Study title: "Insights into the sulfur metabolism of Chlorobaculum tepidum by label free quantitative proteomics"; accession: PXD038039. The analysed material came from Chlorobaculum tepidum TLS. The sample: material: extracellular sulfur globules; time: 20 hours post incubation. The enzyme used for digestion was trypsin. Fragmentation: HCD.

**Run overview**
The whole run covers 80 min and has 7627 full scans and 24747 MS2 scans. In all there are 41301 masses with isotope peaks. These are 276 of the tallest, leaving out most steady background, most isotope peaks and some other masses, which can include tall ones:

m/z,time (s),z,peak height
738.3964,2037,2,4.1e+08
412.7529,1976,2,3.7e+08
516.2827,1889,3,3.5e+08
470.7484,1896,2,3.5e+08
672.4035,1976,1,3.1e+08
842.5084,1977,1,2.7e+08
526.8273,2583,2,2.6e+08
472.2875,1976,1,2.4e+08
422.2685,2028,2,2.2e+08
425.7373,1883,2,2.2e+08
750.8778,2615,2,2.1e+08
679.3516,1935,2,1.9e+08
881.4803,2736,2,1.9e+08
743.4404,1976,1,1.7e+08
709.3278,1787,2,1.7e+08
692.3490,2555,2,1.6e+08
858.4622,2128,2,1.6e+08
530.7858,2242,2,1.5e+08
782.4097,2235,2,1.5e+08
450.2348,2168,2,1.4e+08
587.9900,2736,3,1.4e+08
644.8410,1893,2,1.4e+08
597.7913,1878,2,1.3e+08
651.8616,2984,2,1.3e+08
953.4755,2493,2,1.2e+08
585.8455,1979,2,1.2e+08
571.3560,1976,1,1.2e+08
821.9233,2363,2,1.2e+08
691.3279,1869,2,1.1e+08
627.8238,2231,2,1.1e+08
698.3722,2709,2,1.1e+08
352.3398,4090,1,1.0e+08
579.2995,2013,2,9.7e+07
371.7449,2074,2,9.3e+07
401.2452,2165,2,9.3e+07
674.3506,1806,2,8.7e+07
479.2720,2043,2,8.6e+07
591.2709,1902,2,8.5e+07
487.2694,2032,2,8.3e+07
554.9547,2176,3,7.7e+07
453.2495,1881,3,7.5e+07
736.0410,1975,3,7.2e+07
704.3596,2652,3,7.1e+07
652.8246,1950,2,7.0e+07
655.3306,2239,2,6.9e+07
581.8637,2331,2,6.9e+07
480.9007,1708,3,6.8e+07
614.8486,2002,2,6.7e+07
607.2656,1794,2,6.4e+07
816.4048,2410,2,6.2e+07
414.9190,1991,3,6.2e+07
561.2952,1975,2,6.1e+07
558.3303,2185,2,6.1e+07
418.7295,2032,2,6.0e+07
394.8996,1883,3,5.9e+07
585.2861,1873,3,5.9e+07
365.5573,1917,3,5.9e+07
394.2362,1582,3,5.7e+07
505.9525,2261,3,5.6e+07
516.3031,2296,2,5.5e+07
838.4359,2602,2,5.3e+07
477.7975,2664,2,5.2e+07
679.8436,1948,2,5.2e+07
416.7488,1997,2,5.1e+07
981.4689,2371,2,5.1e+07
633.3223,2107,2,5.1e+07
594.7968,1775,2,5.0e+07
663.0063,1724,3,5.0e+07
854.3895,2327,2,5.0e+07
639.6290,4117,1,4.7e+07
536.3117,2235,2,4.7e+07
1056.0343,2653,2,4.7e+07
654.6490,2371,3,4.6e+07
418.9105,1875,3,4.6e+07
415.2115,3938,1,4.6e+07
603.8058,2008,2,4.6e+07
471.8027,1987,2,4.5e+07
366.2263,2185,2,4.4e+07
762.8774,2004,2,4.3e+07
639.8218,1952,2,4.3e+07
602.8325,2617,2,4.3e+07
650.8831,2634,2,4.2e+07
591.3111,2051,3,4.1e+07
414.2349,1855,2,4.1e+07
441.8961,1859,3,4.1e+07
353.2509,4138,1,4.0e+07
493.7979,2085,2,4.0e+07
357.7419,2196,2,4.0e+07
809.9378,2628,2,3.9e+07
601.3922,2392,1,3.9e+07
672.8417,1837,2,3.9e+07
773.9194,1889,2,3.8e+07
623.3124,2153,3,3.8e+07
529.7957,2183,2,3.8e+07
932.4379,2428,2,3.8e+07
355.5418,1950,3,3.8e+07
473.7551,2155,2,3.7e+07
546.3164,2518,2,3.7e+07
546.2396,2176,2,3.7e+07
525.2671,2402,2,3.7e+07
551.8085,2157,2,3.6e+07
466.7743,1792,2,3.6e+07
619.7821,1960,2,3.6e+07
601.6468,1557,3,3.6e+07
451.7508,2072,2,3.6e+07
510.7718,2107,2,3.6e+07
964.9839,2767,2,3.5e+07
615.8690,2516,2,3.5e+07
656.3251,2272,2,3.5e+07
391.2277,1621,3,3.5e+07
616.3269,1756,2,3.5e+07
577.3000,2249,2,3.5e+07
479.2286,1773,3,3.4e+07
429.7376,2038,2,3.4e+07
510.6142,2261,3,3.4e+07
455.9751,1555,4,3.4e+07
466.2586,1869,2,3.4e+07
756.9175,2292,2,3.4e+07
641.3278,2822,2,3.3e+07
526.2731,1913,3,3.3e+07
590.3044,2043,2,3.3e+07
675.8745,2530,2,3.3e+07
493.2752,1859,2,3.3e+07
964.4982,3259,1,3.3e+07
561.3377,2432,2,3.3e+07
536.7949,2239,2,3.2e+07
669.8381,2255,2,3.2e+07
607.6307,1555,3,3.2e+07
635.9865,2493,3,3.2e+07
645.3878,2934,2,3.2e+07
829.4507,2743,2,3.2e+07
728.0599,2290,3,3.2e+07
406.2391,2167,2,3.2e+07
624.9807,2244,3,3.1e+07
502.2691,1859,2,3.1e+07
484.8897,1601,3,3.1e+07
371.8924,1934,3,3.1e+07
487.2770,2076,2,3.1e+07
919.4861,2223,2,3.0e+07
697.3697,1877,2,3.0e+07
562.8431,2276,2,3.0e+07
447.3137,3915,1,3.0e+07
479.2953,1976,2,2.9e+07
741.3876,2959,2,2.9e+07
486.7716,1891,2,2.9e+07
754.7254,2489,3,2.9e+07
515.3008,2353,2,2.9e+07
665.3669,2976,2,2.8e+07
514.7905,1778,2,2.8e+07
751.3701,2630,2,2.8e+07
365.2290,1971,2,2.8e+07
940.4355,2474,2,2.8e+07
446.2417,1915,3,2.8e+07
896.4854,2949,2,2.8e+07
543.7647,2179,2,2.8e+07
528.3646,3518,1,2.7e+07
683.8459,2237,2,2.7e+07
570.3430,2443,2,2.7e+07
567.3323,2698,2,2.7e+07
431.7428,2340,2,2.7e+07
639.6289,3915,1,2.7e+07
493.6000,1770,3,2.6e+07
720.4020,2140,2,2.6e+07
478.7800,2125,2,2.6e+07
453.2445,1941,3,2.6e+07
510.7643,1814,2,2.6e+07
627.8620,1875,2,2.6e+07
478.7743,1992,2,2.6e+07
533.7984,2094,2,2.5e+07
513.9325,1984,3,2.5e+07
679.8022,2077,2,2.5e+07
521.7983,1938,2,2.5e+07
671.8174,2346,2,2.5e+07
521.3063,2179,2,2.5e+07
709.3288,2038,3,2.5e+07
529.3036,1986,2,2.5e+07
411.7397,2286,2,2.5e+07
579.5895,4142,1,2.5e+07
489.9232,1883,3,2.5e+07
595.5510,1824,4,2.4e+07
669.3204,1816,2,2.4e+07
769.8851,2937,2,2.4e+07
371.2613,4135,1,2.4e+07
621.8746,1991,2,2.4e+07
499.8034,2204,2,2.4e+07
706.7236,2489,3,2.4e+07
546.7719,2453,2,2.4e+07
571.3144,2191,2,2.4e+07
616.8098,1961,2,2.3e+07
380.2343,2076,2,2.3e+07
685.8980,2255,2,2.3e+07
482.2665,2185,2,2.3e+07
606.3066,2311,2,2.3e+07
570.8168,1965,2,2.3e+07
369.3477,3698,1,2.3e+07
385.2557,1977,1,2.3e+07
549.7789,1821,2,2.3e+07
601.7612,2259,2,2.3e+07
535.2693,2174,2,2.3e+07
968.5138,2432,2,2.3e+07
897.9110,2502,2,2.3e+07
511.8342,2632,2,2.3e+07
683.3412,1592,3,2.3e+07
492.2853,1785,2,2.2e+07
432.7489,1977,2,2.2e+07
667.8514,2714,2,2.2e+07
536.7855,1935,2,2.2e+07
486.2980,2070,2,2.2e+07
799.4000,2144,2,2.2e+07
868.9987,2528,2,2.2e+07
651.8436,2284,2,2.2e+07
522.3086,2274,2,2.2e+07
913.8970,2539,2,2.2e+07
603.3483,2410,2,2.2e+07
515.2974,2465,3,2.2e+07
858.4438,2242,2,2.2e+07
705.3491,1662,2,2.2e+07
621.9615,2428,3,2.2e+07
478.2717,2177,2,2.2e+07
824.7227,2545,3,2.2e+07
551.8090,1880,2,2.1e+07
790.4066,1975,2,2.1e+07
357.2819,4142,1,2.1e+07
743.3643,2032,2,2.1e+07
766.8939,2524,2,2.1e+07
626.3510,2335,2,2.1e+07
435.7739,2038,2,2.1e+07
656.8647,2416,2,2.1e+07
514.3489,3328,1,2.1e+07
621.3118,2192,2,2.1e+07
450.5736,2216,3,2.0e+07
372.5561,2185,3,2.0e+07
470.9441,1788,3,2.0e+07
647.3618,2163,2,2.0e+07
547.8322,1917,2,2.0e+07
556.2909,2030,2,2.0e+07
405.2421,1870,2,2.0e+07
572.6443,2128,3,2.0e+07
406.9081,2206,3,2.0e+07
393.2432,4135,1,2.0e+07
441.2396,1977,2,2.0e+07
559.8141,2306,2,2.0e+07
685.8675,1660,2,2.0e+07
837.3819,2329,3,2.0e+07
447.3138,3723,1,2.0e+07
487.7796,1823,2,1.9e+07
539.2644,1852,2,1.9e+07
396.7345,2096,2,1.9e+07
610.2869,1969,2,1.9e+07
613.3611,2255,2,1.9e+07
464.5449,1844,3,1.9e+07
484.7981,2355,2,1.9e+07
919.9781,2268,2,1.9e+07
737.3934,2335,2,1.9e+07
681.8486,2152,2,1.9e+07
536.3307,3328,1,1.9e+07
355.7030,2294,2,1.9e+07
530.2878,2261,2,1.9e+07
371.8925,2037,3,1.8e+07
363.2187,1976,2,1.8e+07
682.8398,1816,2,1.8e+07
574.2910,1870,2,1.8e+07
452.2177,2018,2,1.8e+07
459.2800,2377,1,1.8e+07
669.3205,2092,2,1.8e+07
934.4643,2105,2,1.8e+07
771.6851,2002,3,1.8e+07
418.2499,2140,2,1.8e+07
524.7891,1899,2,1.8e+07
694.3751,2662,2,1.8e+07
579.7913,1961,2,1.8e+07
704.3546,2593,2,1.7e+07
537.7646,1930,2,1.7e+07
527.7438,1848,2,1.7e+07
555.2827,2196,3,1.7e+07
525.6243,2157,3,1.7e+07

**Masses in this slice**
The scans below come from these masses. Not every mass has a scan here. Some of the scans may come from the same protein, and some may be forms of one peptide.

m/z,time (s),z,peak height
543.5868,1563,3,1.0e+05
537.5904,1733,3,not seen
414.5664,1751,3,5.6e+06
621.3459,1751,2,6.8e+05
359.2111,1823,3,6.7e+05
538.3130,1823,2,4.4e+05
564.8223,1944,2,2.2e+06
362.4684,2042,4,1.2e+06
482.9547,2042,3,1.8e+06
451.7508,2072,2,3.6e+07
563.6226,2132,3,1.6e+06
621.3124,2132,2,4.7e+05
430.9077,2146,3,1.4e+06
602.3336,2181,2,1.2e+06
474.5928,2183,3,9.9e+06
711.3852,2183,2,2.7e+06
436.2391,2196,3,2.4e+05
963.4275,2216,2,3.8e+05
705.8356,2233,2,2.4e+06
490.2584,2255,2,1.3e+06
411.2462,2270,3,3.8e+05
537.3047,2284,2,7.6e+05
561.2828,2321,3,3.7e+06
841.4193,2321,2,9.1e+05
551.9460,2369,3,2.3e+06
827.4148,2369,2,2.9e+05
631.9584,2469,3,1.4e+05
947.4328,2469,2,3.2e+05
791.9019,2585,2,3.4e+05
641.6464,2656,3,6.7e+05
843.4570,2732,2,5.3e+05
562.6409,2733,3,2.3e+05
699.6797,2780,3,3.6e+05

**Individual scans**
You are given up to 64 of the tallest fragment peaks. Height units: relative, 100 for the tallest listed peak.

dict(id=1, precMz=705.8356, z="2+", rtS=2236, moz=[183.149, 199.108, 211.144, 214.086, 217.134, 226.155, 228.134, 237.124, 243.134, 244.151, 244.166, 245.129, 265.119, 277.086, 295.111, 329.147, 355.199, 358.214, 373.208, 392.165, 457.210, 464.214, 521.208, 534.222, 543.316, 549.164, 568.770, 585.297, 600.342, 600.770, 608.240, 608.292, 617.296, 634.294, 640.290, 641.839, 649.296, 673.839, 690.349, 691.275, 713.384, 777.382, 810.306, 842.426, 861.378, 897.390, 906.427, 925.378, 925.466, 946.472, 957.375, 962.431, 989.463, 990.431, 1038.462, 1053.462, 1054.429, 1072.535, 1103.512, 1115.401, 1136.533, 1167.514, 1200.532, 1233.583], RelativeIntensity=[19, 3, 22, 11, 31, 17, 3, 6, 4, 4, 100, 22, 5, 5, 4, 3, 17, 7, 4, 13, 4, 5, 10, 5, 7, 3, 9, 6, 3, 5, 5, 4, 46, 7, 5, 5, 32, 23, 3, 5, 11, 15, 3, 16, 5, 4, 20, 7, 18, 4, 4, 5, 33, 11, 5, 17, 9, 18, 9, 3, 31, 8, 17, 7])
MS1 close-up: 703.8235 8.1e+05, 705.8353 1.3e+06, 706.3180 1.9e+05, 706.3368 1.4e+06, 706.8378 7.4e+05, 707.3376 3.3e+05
Peak identities:
244.166: y2+
373.208: y3+
543.316: y5+
690.349: y6+
777.382: y7+
906.427: y8+
1053.462: y9+
1200.532: y10+
600.770: y10++
649.296: y11++
211.144: b2+
358.214: b3+
634.294: b5+
925.378: b8+
1038.462: b9+
1167.514: b10+
226.155: y2-H2O+
355.199: y3-H2O+
713.384: y7-CH4SO+
842.426: y8-CH4SO+
989.463: y9-CH4SO+
1136.533: y10-CH4SO+
568.770: y10-CH4SO++
1233.583: y11-CH4SO+
617.296: y11-CH4SO++
640.290: y11-H2O++
861.378: b8-CH4SO+
1103.512: b10-CH4SO+
183.149: a2+
897.390: a8+
673.839: prec-CH4SO++
217.134: int. PF-CO
243.134: int. LE
245.129: int. PF
277.086: int. M[+15.9949]E
295.111: int. FM[+15.9949]
392.165: int. PFM[+15.9949]
521.208: int. PFM[+15.9949]E
608.240: int. PFM[+15.9949]ES
Top hit: LPFM[+15.9949]ESM[+15.9949]GLEPK (0.99)
Protein: arsenite-transporting ATPase (CT0980, Q8KDR5)

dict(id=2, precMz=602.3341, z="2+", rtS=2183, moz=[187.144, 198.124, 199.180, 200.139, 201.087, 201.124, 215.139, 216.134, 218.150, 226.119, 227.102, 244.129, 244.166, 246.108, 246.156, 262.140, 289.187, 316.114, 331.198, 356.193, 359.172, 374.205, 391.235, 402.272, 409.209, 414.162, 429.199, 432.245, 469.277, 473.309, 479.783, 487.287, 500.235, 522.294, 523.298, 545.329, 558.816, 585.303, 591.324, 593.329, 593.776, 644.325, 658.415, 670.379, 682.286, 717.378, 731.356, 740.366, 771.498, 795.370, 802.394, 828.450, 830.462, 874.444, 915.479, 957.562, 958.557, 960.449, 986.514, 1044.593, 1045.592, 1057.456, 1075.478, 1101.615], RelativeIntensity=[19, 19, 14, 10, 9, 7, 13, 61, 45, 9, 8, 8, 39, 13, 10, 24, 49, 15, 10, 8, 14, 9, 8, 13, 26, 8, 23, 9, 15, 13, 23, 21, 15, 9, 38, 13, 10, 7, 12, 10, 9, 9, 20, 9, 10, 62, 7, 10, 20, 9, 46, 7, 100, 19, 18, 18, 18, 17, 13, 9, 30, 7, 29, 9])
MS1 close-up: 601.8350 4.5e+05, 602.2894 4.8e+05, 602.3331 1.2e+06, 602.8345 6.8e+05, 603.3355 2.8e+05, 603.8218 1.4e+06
Peak identities:
218.150: y2+
289.187: y3+
402.272: y4+
473.309: y5+
717.378: y7+
830.462: y8+
958.557: y9+
479.783: y9++
1045.592: y10+
523.298: y10++
558.816: y11++
246.108: b3+
374.205: b4+
487.287: b5+
731.356: b7+
802.394: b8+
915.479: b9+
986.514: b10+
200.139: y2-H2O+
201.124: y2-NH3+
356.193: b4-H2O+
469.277: b5-H2O+
593.329: prec-H2O++
198.124: int. SK-H2O
201.087: int. EA
216.134: int. SK
316.114: int. DEA
429.199: int. LDEA
Top hit: SASKLDEAIAAK (0.99)
Protein: Sulfur oxidation protein SoxY (soxY, Q8KDM9)

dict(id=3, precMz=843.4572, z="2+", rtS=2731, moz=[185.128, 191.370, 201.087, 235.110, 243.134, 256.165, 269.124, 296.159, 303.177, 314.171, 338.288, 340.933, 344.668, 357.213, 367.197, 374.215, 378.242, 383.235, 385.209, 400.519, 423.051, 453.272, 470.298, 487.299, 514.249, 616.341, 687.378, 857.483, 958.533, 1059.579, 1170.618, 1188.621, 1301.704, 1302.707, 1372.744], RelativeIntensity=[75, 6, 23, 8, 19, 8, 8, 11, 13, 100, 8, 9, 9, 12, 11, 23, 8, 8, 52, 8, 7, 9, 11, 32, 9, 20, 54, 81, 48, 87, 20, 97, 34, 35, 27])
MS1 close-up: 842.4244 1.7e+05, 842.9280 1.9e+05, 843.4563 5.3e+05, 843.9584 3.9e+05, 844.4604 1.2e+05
Peak identities:
303.177: y2+
374.215: y3+
487.299: y4+
616.341: y5+
687.378: y6+
857.483: y8+
958.533: y9+
1059.579: y10+
1188.621: y11+
1301.704: y12+
1372.744: y13+
185.128: b2+
314.171: b3+
385.209: b4+
1170.618: y11-H2O+
296.159: b3-H2O+
367.197: b4-H2O+
357.213: a4+
201.087: int. EA
243.134: int. LE
1302.707: y12+ iso1
Top hit: ALEALETTGLAELAQR (0.99)
Protein: ABC transporter, ATP-binding protein (CT2105, Q8KAQ1)

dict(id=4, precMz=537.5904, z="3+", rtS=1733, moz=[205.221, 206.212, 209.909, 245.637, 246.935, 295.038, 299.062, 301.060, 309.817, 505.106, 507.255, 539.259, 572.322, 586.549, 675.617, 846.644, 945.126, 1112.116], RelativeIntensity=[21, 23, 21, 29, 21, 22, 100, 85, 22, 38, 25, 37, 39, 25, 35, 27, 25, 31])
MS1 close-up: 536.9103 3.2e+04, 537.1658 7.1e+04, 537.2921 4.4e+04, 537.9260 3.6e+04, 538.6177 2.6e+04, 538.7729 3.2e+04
Peak identities: none made
Top hit: not identified

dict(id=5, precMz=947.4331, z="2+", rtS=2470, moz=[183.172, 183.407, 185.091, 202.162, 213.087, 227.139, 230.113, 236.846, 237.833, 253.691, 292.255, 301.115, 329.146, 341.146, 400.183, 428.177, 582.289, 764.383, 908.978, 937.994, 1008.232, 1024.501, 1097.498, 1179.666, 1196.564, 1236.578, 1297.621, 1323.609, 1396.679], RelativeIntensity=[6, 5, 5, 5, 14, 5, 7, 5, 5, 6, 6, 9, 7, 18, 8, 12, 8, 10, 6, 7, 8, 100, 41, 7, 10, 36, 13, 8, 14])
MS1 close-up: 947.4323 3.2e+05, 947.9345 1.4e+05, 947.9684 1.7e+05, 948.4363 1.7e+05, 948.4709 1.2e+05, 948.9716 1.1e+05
Peak identities:
764.383: y5+
1024.501: y7+
1236.578: y9+
1323.609: y10+
341.146: int. PDQ
428.177: int. PDQS
Top hit: VMPDQSPDPYFQQWR (0.90)
Protein: arsenite-transporting ATPase (CT0980, Q8KDR5)

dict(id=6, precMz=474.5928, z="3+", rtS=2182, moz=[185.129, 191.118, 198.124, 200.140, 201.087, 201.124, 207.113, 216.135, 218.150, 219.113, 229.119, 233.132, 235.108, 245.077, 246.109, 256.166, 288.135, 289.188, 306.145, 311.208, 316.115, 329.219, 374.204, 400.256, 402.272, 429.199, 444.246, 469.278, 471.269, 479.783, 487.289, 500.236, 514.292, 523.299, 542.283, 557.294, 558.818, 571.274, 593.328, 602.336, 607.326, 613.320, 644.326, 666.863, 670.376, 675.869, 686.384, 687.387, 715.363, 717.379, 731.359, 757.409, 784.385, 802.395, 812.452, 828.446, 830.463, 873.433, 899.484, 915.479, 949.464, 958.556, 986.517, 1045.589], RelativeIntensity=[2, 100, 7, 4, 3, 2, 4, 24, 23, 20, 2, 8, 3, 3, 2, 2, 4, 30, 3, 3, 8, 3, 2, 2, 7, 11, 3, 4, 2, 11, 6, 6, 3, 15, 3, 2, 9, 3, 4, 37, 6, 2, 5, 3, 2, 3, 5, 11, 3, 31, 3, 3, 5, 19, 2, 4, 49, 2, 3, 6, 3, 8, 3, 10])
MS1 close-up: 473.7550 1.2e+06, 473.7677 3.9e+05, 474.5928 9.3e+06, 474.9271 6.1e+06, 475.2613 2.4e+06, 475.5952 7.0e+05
Relative to scan 2, the neutral mass is about 218.10 Da heavier. The two peak together, so the shorter may have broken off the longer in the ion source. The peaks in common include scan 2's y4+, y7+, y8+, y9+, y9++, y10+, y10++ and y11++. Shifted by that mass: scan 2's b7+ to 949.464 (b9+ here).
Peak identities:
218.150: y2+
289.188: y3+
402.272: y4+
717.379: y7+
830.463: y8+
958.556: y9+
479.783: y9++
1045.589: y10+
523.299: y10++
558.818: y11++
602.336: y12++
675.869: y13++
219.113: b2+
306.145: b3+
949.464: b9+
200.140: y2-H2O+
201.124: y2-NH3+
812.452: y8-H2O+
471.269: y9-NH3++
514.292: y10-H2O++
593.328: y12-H2O++
666.863: y13-H2O++
288.135: b3-H2O+
687.387: b7-H2O+
191.118: a2+
185.129: int. AI
198.124: int. SK-H2O
201.087: int. EA
207.113: int. FS-CO
216.135: int. SK
229.119: int. LD
235.108: int. FS
245.077: int. DE
246.109: int. SAS
256.166: int. AIA
311.208: int. SKL-H2O
316.115: int. DEA
329.219: int. SKL
374.204: int. SASK
400.256: int. ASKL
429.199: int. LDEA
444.246: int. SKLD
Top hit: AFSASKLDEAIAAK (0.99)
Protein: Sulfur oxidation protein SoxY (soxY, Q8KDM9)

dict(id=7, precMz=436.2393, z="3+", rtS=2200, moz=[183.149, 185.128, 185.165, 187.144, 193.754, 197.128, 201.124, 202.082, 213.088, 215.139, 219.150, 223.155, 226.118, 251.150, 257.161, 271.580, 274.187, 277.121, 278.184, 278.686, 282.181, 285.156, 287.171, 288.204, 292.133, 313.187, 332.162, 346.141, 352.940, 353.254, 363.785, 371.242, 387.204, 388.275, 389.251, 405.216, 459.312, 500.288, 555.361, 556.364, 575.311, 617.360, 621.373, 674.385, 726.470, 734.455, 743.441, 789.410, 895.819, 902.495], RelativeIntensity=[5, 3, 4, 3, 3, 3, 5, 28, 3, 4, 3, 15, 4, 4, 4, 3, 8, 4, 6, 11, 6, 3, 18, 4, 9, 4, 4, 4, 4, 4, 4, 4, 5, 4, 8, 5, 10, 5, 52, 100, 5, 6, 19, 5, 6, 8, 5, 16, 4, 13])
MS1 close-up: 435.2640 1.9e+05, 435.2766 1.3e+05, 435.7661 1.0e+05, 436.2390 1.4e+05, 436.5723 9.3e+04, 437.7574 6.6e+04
Peak identities:
288.204: y2+
389.251: y3+
617.360: y5+
789.410: y7+
902.495: y8+
277.121: b2+
405.216: b3+
371.242: y3-H2O+
387.204: b3-H2O+
500.288: b4-H2O+
Top hit: IM[+31.9898]KLGDDLTIR (0.85); something unlisted (0.15)
Protein: arsenite-transporting ATPase (CT0980, Q8KDR5)

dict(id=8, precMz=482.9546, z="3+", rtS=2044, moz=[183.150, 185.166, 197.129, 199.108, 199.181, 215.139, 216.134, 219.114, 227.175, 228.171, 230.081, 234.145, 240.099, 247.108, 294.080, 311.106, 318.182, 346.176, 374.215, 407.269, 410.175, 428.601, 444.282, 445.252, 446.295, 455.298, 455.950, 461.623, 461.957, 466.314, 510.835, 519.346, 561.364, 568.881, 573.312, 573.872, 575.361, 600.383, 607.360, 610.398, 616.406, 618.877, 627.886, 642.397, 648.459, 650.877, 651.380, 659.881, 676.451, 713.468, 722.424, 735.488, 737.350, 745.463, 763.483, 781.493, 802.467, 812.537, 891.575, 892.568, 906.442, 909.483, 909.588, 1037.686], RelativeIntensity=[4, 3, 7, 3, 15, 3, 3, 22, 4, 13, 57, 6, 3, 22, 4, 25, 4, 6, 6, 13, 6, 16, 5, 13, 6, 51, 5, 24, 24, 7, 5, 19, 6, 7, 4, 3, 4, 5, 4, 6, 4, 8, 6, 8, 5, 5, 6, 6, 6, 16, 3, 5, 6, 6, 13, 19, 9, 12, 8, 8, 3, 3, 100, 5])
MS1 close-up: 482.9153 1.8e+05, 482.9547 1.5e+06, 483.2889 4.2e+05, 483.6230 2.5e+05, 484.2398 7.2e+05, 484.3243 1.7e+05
Peak identities:
234.145: y2+
444.282: y4+
600.383: y5+
713.468: y6+
812.537: y7+
909.588: y8+
455.298: y8++
1037.686: y9+
519.346: y9++
568.881: y10++
642.397: y11++
428.601: y11+++
311.106: b2+
410.175: b3+
607.360: b10++
650.877: b11++
216.134: y2-H2O+
891.575: y8-H2O+
892.568: y8-NH3+
446.295: y8-H2O++
510.835: y9-NH3++
610.398: y11-CH4SO++
247.108: b2-CH4SO+
346.176: b3-CH4SO+
461.623: prec-CH4SO+++
197.129: int. PV
228.171: int. VK
466.314: int. PVIR
676.451: int. PVIRPL
461.957: prec-CH4SO+++ iso1
651.380: b11++ iso1
Top hit: YM[+15.9949]VKPVIRPLSK (0.99)
Protein: arsenite-transporting ATPase (CT0980, Q8KDR5)

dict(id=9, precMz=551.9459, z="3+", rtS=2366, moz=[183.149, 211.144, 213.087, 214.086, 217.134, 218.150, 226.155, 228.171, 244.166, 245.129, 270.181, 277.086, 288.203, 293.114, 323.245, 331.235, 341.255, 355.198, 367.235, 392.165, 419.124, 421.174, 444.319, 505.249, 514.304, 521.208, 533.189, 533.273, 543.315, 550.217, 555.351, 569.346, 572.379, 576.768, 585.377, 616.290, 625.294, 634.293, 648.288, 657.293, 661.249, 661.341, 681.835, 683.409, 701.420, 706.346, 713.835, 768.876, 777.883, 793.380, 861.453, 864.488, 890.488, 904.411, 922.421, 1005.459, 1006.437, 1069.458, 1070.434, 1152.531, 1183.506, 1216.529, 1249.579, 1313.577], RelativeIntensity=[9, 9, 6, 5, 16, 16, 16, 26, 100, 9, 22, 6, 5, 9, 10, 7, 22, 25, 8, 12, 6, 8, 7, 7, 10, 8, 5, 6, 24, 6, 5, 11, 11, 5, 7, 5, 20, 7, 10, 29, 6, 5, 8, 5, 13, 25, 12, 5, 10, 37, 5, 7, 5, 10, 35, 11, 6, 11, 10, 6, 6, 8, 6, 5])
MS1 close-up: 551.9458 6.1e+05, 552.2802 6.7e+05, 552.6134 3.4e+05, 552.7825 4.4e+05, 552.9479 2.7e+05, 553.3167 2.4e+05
Peak identities:
244.166: y2+
543.315: y5+
706.346: y6+
793.380: y7+
922.421: y8+
1069.458: y9+
1216.529: y10+
1313.577: y11+
657.293: y11++
713.835: y12++
777.883: y13++
228.171: b2+
341.255: b3+
585.377: b5+
861.453: b7+
226.155: y2-H2O+
355.198: y3-H2O+
904.411: y8-H2O+
1005.459: y9-CH4SO+
1152.531: y10-CH4SO+
1249.579: y11-CH4SO+
625.294: y11-CH4SO++
648.288: y11-H2O++
681.835: y12-CH4SO++
768.876: y13-H2O++
211.144: b2-NH3+
323.245: b3-H2O+
217.134: int. PF-CO
245.129: int. PF
277.086: int. M[+15.9949]E
392.165: int. PFM[+15.9949]
421.174: int. SM[+31.9898]GL
505.249: int. LPFM[+15.9949]
521.208: int. PFM[+15.9949]E
Top hit: VKLPFM[+15.9949]ESM[+31.9898]GLEPK (0.90)
Protein: arsenite-transporting ATPase (CT0980, Q8KDR5)

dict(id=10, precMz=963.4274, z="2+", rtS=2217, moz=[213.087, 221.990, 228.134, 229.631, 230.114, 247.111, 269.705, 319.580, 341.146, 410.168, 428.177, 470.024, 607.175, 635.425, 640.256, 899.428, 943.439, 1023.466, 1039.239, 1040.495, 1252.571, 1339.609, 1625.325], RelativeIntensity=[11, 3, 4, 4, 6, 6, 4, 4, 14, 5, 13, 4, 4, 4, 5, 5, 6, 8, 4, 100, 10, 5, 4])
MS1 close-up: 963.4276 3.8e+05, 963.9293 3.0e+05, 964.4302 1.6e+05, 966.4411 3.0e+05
Peak identities:
943.439: y6+
1040.495: y7+
1252.571: y9+
1339.609: y10+
247.111: b2+
1023.466: y7-NH3+
213.087: int. PD
341.146: int. PDQ
428.177: int. PDQS
640.256: int. PDQSPD
Top hit: VM[+15.9949]PDQSPDPYFQQW[+15.9949]R (0.35); something unlisted (0.65)
Protein: arsenite-transporting ATPase (CT0980, Q8KDR5), if the peptide is right

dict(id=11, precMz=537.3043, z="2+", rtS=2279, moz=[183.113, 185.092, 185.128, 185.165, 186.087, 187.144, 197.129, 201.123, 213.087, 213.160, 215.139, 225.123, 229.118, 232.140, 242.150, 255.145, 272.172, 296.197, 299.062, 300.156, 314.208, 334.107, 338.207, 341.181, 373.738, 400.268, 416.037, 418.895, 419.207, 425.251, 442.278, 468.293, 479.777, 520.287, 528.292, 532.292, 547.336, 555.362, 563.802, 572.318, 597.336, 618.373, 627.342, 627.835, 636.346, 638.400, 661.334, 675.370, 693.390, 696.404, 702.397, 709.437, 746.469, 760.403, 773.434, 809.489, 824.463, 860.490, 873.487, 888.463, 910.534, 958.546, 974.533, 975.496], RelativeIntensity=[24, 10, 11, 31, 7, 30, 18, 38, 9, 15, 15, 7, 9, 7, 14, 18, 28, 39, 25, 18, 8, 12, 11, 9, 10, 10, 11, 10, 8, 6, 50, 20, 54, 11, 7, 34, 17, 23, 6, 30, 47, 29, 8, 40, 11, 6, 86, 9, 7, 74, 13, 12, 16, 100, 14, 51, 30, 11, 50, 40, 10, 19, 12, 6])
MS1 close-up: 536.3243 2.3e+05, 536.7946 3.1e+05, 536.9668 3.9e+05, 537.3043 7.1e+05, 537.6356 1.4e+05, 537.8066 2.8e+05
Peak identities:
272.172: y2+
419.207: y3+
532.292: y4+
661.334: y5+
760.403: y6+
873.487: y7+
974.533: y8+
201.123: b2+
314.208: b3+
255.145: y2-NH3+
468.293: y4-CH4SO+
597.336: y5-CH4SO+
696.404: y6-CH4SO+
809.489: y7-CH4SO+
910.534: y8-CH4SO+
183.113: b2-H2O+
296.197: b3-H2O+
Top hit: VTIVELM[+15.9949]PR (0.99)
Protein: Dihydrolipoyl dehydrogenase (lpd, Q8KCW2)
Another precursor seems to contribute: AIDAM[+15.9949]IPIGR/2 at m/z 536.79, with b2+ 185.128, y2+ 232.140, b3+ 300.156, y4+ 442.278, y5+ 555.362, y6+ 702.397, y7+ 773.434, y8+ 888.463

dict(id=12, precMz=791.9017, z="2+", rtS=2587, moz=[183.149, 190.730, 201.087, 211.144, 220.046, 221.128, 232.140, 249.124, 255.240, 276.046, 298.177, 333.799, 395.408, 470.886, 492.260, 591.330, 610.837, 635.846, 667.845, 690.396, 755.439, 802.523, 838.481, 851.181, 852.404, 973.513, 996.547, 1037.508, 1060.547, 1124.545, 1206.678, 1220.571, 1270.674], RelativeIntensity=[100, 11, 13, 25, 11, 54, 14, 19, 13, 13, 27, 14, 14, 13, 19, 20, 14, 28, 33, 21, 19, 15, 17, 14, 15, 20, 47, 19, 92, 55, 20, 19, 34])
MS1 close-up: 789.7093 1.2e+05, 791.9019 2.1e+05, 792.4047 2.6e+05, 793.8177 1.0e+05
Peak identities:
232.140: y2+
492.260: y4+
591.330: y5+
690.396: y6+
1037.508: y9+
1124.545: y10+
667.845: y12++
249.124: b2+
755.439: y7-CH4SO+
973.513: y9-CH4SO+
1060.547: y10-CH4SO+
635.846: y12-CH4SO++
221.128: a2+
298.177: int. PIS
Top hit: TFPISAM[+15.9949]EVVLM[+15.9949]GR (0.99)
Protein: ABC transporter, ATP-binding protein (CT2105, Q8KAQ1)

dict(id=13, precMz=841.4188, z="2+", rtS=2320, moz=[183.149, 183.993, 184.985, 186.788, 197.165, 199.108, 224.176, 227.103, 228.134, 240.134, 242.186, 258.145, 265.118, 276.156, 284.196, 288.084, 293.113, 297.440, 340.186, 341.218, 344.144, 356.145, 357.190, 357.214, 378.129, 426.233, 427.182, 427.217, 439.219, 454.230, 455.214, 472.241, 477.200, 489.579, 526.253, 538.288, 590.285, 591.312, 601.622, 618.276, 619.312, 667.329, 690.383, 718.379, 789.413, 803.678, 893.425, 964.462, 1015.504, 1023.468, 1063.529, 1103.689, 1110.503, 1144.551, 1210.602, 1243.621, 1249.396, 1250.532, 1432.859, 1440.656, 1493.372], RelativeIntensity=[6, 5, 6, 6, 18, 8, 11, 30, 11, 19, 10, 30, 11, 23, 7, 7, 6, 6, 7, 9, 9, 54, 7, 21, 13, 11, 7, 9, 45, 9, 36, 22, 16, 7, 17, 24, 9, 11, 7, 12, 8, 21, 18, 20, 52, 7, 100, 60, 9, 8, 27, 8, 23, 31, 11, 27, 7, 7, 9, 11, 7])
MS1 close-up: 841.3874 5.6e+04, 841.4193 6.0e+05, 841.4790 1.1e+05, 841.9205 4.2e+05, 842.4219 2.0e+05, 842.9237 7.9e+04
Peak identities:
276.156: y2+
439.219: y3+
538.288: y4+
667.329: y5+
893.425: y7+
964.462: y8+
1063.529: y9+
1210.602: y10+
1440.656: y12+
242.186: b2+
357.214: b3+
472.241: b4+
619.312: b5+
718.379: b6+
789.413: b7+
1015.504: b9+
1144.551: b10+
1243.621: b11+
258.145: y2-H2O+
224.176: b2-H2O+
340.186: b3-NH3+
454.230: b4-H2O+
455.214: b4-NH3+
591.312: a5+
690.383: a6+
199.108: int. PE-CO
227.103: int. PE
265.118: int. YE-CO
293.113: int. YE
344.144: int. LDD
356.145: int. PEE
378.129: int. DDF
427.182: int. APEE
477.200: int. DDFV
618.276: int. PEEVY
Top hit: KLDDFVAPEEVYEK (0.99)
Protein: arsenite-transporting ATPase (CT0980, Q8KDR5)

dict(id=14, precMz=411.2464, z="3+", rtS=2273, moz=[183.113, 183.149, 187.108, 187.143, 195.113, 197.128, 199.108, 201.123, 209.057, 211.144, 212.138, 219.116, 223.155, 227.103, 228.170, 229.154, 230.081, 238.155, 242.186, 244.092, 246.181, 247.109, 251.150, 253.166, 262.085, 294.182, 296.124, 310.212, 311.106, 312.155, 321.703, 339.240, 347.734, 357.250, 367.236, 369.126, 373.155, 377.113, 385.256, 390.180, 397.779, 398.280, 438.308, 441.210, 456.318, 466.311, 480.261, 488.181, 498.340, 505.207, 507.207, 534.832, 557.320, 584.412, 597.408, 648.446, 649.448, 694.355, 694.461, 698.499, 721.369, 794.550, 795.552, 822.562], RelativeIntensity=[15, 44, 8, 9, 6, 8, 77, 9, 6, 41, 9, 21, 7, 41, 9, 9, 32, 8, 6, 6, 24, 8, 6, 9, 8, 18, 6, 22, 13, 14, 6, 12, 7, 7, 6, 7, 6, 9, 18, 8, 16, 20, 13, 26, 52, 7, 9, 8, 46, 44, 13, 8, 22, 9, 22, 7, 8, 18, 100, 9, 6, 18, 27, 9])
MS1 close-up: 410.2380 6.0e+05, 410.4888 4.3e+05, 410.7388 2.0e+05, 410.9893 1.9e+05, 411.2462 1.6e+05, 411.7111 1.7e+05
Against scan 8, the neutral mass is about 215.12 Da lighter. Shared peaks include scan 8's b2+. Shifted by that mass: that scan's y4+ to 229.154 (y2+ here), y5+ to 385.256 (y3+ here), y6+ to 498.340 (y4+ here), y7+ to 597.408 (y5+ here), y8+ to 694.461 (y6+ here).
Peak identities:
229.154: y2+
385.256: y3+
498.340: y4+
597.408: y5+
694.461: y6+
347.734: y6++
822.562: y7+
534.832: y9++
311.106: b2+
211.144: y2-H2O+
247.109: b2-CH4SO+
310.212: int. PVI
438.308: int. KPVI
466.311: int. PVIR
Top hit: YM[+15.9949]VKPVIRPL (0.99)
Protein: arsenite-transporting ATPase (CT0980, Q8KDR5)

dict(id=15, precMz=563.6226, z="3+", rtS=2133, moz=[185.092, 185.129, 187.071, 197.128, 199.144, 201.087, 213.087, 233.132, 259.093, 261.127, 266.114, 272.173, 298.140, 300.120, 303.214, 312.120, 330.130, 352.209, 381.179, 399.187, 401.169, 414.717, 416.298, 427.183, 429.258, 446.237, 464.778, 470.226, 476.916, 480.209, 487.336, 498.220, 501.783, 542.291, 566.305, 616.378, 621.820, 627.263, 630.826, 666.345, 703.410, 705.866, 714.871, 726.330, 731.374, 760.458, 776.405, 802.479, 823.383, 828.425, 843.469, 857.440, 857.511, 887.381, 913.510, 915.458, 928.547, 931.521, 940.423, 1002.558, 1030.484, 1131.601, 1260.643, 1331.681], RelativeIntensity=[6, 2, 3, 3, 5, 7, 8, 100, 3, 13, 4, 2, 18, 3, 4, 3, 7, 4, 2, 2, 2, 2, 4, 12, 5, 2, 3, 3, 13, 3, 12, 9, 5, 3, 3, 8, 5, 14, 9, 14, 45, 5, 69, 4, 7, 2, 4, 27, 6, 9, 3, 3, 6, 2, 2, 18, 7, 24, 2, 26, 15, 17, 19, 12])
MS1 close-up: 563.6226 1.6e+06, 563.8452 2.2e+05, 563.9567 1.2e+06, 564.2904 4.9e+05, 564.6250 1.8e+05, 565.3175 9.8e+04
Peak identities:
303.214: y2+
416.298: y3+
487.336: y4+
616.378: y5+
703.410: y6+
352.209: y6++
802.479: y7+
931.521: y8+
1002.558: y9+
501.783: y9++
1131.601: y10+
566.305: y10++
1260.643: y11+
630.826: y11++
1331.681: y12+
666.345: y12++
714.871: y13++
476.916: y13+++
261.127: b2+
887.381: b8+
913.510: y8-H2O+
621.820: y11-H2O++
705.866: y13-H2O++
197.128: b2-CH4SO+
823.383: b8-CH4SO+
233.132: a2+
542.291: prec-CH4SO+++
185.129: int. AL
201.087: int. AE
259.093: int. EE
298.140: int. PAE
312.120: int. AEE-H2O
330.130: int. AEE
401.169: int. AEEA
427.183: int. PAEE
498.220: int. PAEEA
627.263: int. PAEEAE
Top hit: M[+15.9949]LPAEEAEVSEALKR (0.99)
Protein: Dihydrolipoyl dehydrogenase (lpd, Q8KCW2)

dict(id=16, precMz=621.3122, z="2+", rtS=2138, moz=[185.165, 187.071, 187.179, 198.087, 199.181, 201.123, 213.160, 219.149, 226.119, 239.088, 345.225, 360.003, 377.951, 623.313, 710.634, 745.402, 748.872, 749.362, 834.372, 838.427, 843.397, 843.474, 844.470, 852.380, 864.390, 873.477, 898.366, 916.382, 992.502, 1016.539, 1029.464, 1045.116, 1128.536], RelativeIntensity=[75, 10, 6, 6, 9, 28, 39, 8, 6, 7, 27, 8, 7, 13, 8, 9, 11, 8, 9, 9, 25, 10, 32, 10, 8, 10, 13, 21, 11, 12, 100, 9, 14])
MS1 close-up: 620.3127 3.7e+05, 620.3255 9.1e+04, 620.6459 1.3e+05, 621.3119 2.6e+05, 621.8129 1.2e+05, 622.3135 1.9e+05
Peak identities:
345.225: y3+
623.313: y5+
843.397: y7+
1029.464: y9+
1128.536: y10+
213.160: b2+
185.165: a2+
187.071: int. GE
Top hit: LVGEGYYDGIR (0.99)
Protein: Peptidyl-prolyl cis-trans isomerase (ppiA, Q8KBH4)

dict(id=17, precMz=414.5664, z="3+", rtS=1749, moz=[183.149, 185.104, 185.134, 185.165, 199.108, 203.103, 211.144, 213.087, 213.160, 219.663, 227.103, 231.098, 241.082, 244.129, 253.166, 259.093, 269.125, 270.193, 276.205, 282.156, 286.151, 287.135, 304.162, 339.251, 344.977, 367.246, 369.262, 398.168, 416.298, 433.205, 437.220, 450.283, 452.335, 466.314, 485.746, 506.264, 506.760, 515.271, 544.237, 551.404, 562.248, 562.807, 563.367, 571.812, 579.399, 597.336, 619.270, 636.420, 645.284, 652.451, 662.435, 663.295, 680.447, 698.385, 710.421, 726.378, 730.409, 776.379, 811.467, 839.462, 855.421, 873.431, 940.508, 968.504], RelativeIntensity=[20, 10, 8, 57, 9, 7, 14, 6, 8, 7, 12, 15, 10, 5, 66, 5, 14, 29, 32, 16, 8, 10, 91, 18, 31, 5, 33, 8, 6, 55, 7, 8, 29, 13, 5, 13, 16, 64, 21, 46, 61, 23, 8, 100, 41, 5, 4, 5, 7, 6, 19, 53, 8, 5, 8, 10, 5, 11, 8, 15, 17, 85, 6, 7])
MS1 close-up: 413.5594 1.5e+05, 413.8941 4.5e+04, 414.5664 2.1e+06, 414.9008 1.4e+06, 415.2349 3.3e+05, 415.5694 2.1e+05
Peak identities:
304.162: y2+
433.205: y3+
562.248: y4+
663.295: y5+
776.379: y6+
873.431: y7+
437.220: y7++
515.271: y8++
571.812: y9++
213.160: b2+
369.262: b3+
185.134: b3++
466.314: b4+
579.399: b5+
680.447: b6+
286.151: y2-H2O+
287.135: y2-NH3+
544.237: y4-H2O+
645.284: y5-H2O+
855.421: y7-H2O+
506.264: y8-H2O++
506.760: y8-NH3++
562.807: y9-H2O++
662.435: b6-H2O+
185.165: a2+
551.404: a5+
652.451: a6+
183.149: int. PI-CO
203.103: int. TE-CO
211.144: int. PI
213.087: int. TE-H2O
231.098: int. TE
241.082: int. EE-H2O
259.093: int. EE
270.193: int. IR
367.246: int. IRP
Top hit: VIRPITEEER (0.99)
Protein: Acetyltransferase, CysE/LacA/LpxA/NodL family (CT1899, Q8KB90)

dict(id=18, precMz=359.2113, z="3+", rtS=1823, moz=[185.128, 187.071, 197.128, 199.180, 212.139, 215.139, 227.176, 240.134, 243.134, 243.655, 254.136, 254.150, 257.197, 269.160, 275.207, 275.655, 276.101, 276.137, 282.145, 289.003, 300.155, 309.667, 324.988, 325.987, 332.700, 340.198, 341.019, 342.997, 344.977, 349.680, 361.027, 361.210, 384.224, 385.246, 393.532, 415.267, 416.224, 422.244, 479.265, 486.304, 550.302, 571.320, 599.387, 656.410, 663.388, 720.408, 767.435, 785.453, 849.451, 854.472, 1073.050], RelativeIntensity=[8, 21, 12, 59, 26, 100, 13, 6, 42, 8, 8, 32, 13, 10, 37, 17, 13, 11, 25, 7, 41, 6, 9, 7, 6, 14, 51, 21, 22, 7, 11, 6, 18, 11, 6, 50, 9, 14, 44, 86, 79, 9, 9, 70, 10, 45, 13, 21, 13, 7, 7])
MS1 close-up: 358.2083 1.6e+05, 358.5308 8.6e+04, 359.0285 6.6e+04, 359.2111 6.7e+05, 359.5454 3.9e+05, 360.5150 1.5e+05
Peak identities:
275.207: y2+
422.244: y3+
479.265: y4+
240.134: y4++
550.302: y5+
275.655: y5++
663.388: y6+
720.408: y7+
849.451: y8+
227.176: b2+
257.197: y2-H2O+
415.267: y4-CH4SO+
486.304: y5-CH4SO+
243.655: y5-CH4SO++
599.387: y6-CH4SO+
656.410: y7-CH4SO+
785.453: y8-CH4SO+
416.224: y8-H2O++
199.180: a2+
276.101: int. AGM[+15.9949]
282.145: int. LEG-H2O
300.155: int. LEG
Top hit: ILEGIAGM[+15.9949]KK (0.99)
Protein: ABC transporter, periplasmic substrate-binding protein (CT0930, Q8KDW4)

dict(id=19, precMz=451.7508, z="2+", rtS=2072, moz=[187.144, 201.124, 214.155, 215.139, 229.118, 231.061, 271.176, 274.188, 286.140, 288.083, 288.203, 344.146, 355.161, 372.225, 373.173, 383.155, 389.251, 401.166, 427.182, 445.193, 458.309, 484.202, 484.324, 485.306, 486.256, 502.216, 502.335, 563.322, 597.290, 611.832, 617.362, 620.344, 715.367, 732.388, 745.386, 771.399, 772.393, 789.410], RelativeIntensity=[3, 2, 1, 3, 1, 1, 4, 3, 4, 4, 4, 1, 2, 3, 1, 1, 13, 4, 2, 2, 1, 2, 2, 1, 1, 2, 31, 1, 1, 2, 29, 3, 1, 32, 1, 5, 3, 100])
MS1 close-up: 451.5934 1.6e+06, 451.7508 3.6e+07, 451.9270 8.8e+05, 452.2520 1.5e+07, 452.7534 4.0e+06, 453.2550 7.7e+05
Against scan 7, this peptide measures about 404.21 Da lighter. Recurring here: scan 7's y2+, y3+, y5+ and y7+.
Peak identities:
288.203: y2+
389.251: y3+
502.335: y4+
617.362: y5+
732.388: y6+
789.410: y7+
286.140: b3+
401.166: b4+
271.176: y2-NH3+
372.225: y3-NH3+
484.324: y4-H2O+
485.306: y4-NH3+
715.367: y6-NH3+
771.399: y7-H2O+
383.155: b4-H2O+
597.290: b6-H2O+
373.173: a4+
187.144: int. LT-CO
201.124: int. DL-CO
215.139: int. LT
229.118: int. DL
231.061: int. DD
288.083: int. GDD
344.146: int. DDL
445.193: int. DDLT
Top hit: LGDDLTIR (0.99)
Protein: arsenite-transporting ATPase (CT0980, Q8KDR5)

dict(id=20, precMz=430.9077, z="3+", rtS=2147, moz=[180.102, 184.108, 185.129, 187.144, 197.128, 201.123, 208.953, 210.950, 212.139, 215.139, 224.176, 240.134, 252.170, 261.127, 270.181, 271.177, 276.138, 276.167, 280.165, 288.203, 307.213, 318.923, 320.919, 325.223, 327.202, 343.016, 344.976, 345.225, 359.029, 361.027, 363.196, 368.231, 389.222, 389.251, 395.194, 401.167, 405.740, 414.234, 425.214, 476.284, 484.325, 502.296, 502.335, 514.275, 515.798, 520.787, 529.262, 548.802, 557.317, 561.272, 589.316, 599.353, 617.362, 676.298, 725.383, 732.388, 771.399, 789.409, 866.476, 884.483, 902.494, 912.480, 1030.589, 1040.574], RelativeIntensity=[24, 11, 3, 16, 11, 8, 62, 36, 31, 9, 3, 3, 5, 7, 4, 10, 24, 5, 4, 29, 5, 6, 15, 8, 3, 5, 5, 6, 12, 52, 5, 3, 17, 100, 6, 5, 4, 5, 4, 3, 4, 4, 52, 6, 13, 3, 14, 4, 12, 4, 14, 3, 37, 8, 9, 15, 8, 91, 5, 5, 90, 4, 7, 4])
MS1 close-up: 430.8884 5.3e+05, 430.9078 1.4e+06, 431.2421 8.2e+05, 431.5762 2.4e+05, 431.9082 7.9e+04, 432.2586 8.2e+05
Against scan 7, the neutral mass is about 15.99 Da lighter. The peaks in common include scan 7's y2+, y3+, y5+, y7+ and y8+. Moved by the same mass: that scan's b2+ to 261.127, b3+ to 389.222.
Peak identities:
288.203: y2+
389.251: y3+
502.335: y4+
617.362: y5+
732.388: y6+
789.409: y7+
902.494: y8+
1030.589: y9+
515.798: y9++
589.316: y10++
261.127: b2+
389.222: b3+
280.165: b5++
395.194: b7++
271.177: y2-NH3+
484.325: y4-H2O+
599.353: y5-H2O+
771.399: y7-H2O+
884.483: y8-H2O+
557.317: y10-CH4SO++
197.128: b2-CH4SO+
325.223: b3-CH4SO+
725.383: b7-CH4SO+
187.144: int. LT-CO
215.139: int. LT
276.138: int. M[+15.9949]K
401.167: int. LGDD
414.234: int. KLGD
Top hit: IM[+15.9949]KLGDDLTIR (0.99)
Protein: arsenite-transporting ATPase (CT0980, Q8KDR5)

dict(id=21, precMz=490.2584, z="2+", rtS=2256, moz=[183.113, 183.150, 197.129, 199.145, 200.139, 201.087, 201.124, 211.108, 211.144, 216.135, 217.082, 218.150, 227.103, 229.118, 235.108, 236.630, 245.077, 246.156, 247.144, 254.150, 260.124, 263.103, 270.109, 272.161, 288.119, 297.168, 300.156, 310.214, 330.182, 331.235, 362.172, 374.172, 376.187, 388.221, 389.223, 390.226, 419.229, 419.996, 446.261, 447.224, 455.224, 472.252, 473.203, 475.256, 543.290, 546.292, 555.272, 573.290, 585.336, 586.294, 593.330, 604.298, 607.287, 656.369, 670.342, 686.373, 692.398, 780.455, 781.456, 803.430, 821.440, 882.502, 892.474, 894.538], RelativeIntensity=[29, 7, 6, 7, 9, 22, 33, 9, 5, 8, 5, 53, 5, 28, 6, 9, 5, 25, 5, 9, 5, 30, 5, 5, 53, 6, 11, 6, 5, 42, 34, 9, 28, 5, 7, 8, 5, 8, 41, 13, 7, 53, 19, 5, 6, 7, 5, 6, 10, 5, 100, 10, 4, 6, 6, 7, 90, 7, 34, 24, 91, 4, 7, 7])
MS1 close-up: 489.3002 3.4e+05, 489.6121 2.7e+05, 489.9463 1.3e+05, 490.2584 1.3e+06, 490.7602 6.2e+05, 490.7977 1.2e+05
Peak identities:
218.150: y2+
331.235: y3+
446.261: y4+
593.330: y5+
297.168: y5++
692.398: y6+
821.440: y7+
892.474: y8+
288.119: b3+
200.139: y2-H2O+
201.124: y2-NH3+
803.430: y7-H2O+
270.109: b3-H2O+
260.124: a3+
201.087: int. AE
211.108: int. EV-H2O
229.118: int. EV
235.108: int. FD-CO
247.144: int. VF
263.103: int. FD
300.156: int. AEV
362.172: int. VFD
376.187: int. EVF
447.224: int. AEVF
475.256: int. VFDL
Top hit: SAEVFDLAK (0.99)
Protein: Dihydrolipoyl dehydrogenase (lpd, Q8KCW2)

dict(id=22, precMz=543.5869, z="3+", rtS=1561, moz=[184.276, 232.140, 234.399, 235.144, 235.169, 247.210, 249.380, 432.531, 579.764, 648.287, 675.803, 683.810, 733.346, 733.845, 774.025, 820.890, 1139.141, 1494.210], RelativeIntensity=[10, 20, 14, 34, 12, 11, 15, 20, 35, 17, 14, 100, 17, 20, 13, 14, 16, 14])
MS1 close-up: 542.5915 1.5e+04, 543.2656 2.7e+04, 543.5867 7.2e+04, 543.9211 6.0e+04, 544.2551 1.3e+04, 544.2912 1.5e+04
Peak identities:
232.140: y2+
579.764: y9++
648.287: y10++
432.531: y10+++
683.810: y11++
733.346: y12++
235.144: a2+
733.845: y12++ iso1
Top hit: YVAHYREEGYEGR (0.90)
Protein: Acetyltransferase, CysE/LacA/LpxA/NodL family (CT1899, Q8KB90)

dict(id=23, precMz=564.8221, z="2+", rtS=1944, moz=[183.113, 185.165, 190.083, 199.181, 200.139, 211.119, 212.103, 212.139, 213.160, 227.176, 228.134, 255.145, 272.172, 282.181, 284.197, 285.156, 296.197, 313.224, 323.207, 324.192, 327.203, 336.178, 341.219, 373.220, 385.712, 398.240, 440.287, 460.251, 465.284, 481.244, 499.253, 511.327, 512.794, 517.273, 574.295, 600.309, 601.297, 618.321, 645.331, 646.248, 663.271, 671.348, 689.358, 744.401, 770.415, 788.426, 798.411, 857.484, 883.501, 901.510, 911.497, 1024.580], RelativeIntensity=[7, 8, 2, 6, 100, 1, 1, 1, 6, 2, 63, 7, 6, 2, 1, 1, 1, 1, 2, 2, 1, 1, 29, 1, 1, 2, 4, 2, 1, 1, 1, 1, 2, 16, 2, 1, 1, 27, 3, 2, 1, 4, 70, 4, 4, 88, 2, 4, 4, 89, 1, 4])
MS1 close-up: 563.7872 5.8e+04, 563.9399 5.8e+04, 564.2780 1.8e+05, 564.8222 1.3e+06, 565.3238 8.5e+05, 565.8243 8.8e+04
Peak identities:
272.172: y2+
373.220: y3+
460.251: y4+
517.273: y5+
618.321: y6+
689.358: y7+
788.426: y8+
901.510: y9+
228.134: b2+
341.219: b3+
440.287: b4+
511.327: b5+
255.145: y2-NH3+
600.309: y6-H2O+
601.297: y6-NH3+
671.348: y7-H2O+
336.178: y7-H2O++
770.415: y8-H2O+
385.712: y8-H2O++
883.501: y9-H2O+
323.207: b3-H2O+
324.192: b3-NH3+
200.139: a2+
313.224: a3+
185.165: int. IV-CO
199.181: int. II-CO
213.160: int. IV
227.176: int. II
284.197: int. IVA
Top hit: NIIVATGSTPR (0.99)
Protein: Dihydrolipoyl dehydrogenase (lpd, Q8KCW2)

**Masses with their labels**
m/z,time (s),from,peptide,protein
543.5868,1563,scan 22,YVAHYREEGYEGR,"Acetyltransferase, CysE/LacA/LpxA/NodL family (Q8KB90)"
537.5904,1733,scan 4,not assigned,-
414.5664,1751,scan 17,VIRPITEEER,"Acetyltransferase, CysE/LacA/LpxA/NodL family (Q8KB90)"
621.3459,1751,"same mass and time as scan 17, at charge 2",VIRPITEEER,"Acetyltransferase, CysE/LacA/LpxA/NodL family (Q8KB90)"
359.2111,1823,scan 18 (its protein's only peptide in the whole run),ILEGIAGM[+15.9949]KK,"ABC transporter, periplasmic substrate-binding protein (Q8KDW4) (rests on one peptide)"
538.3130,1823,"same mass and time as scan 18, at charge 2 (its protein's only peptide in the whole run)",ILEGIAGM[+15.9949]KK,"ABC transporter, periplasmic substrate-binding protein (Q8KDW4) (rests on one peptide)"
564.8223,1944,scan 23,NIIVATGSTPR,lpd
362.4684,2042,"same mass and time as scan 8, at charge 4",YM[+15.9949]VKPVIRPLSK,arsenite-transporting ATPase (Q8KDR5)
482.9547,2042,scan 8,YM[+15.9949]VKPVIRPLSK,arsenite-transporting ATPase (Q8KDR5)
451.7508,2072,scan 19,LGDDLTIR,arsenite-transporting ATPase (Q8KDR5)
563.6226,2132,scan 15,M[+15.9949]LPAEEAEVSEALKR,lpd
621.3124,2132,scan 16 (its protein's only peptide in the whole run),LVGEGYYDGIR,ppiA (rests on one peptide)
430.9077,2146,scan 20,IM[+15.9949]KLGDDLTIR,arsenite-transporting ATPase (Q8KDR5)
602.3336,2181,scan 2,SASKLDEAIAAK,soxY
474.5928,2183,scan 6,AFSASKLDEAIAAK,soxY
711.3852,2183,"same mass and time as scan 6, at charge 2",AFSASKLDEAIAAK,soxY
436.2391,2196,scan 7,IM[+31.9898]KLGDDLTIR,arsenite-transporting ATPase (Q8KDR5)
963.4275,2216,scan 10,VM[+15.9949]PDQSPDPYFQQW[+15.9949]R (only a guess),"arsenite-transporting ATPase (Q8KDR5), if the peptide is right"
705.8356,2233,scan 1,LPFM[+15.9949]ESM[+15.9949]GLEPK,arsenite-transporting ATPase (Q8KDR5)
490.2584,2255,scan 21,SAEVFDLAK,lpd
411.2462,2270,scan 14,YM[+15.9949]VKPVIRPL,arsenite-transporting ATPase (Q8KDR5)
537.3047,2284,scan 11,VTIVELM[+15.9949]PR,lpd
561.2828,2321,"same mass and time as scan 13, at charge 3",KLDDFVAPEEVYEK,arsenite-transporting ATPase (Q8KDR5)
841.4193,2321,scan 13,KLDDFVAPEEVYEK,arsenite-transporting ATPase (Q8KDR5)
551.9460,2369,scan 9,VKLPFM[+15.9949]ESM[+31.9898]GLEPK,arsenite-transporting ATPase (Q8KDR5)
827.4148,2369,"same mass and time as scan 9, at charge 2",VKLPFM[+15.9949]ESM[+31.9898]GLEPK,arsenite-transporting ATPase (Q8KDR5)
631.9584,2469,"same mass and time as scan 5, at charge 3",VMPDQSPDPYFQQWR,arsenite-transporting ATPase (Q8KDR5)
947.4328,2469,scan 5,VMPDQSPDPYFQQWR,arsenite-transporting ATPase (Q8KDR5)
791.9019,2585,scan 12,TFPISAM[+15.9949]EVVLM[+15.9949]GR,"ABC transporter, ATP-binding protein (Q8KAQ1)"
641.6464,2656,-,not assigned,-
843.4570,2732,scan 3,ALEALETTGLAELAQR,"ABC transporter, ATP-binding protein (Q8KAQ1)"
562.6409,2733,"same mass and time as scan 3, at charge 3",ALEALETTGLAELAQR,"ABC transporter, ATP-binding protein (Q8KAQ1)"
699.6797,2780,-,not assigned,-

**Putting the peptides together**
- Scans 1, 5, 7, 8, 9, 13, 14, 19 and 20: 8 peptides of arsenite-transporting ATPase (CT0980, Q8KDR5). These scans cover residues 162-173, 177-190, 249-263 and 335-359 of its 395 residues. Scan 10 may belong here too.
- Scans 2 and 6: 2 peptides of Sulfur oxidation protein SoxY (soxY, Q8KDM9). These scans cover residues 37-50 of its 153 residues.
- Scans 3 and 12: 2 peptides of ABC transporter, ATP-binding protein (CT2105, Q8KAQ1). These scans cover residues 88-101 and 119-134 of its 256 residues.
- Scans 11, 15, 21 and 23: 4 peptides of Dihydrolipoyl dehydrogenase (lpd, Q8KCW2). These scans cover residues 62-70, 144-154 and 205-228 of its 469 residues.
- Scans 17 and 22: 2 peptides of Acetyltransferase, CysE/LacA/LpxA/NodL family (CT1899, Q8KB90). These scans cover residues 133-142 and 155-167 of its 167 residues.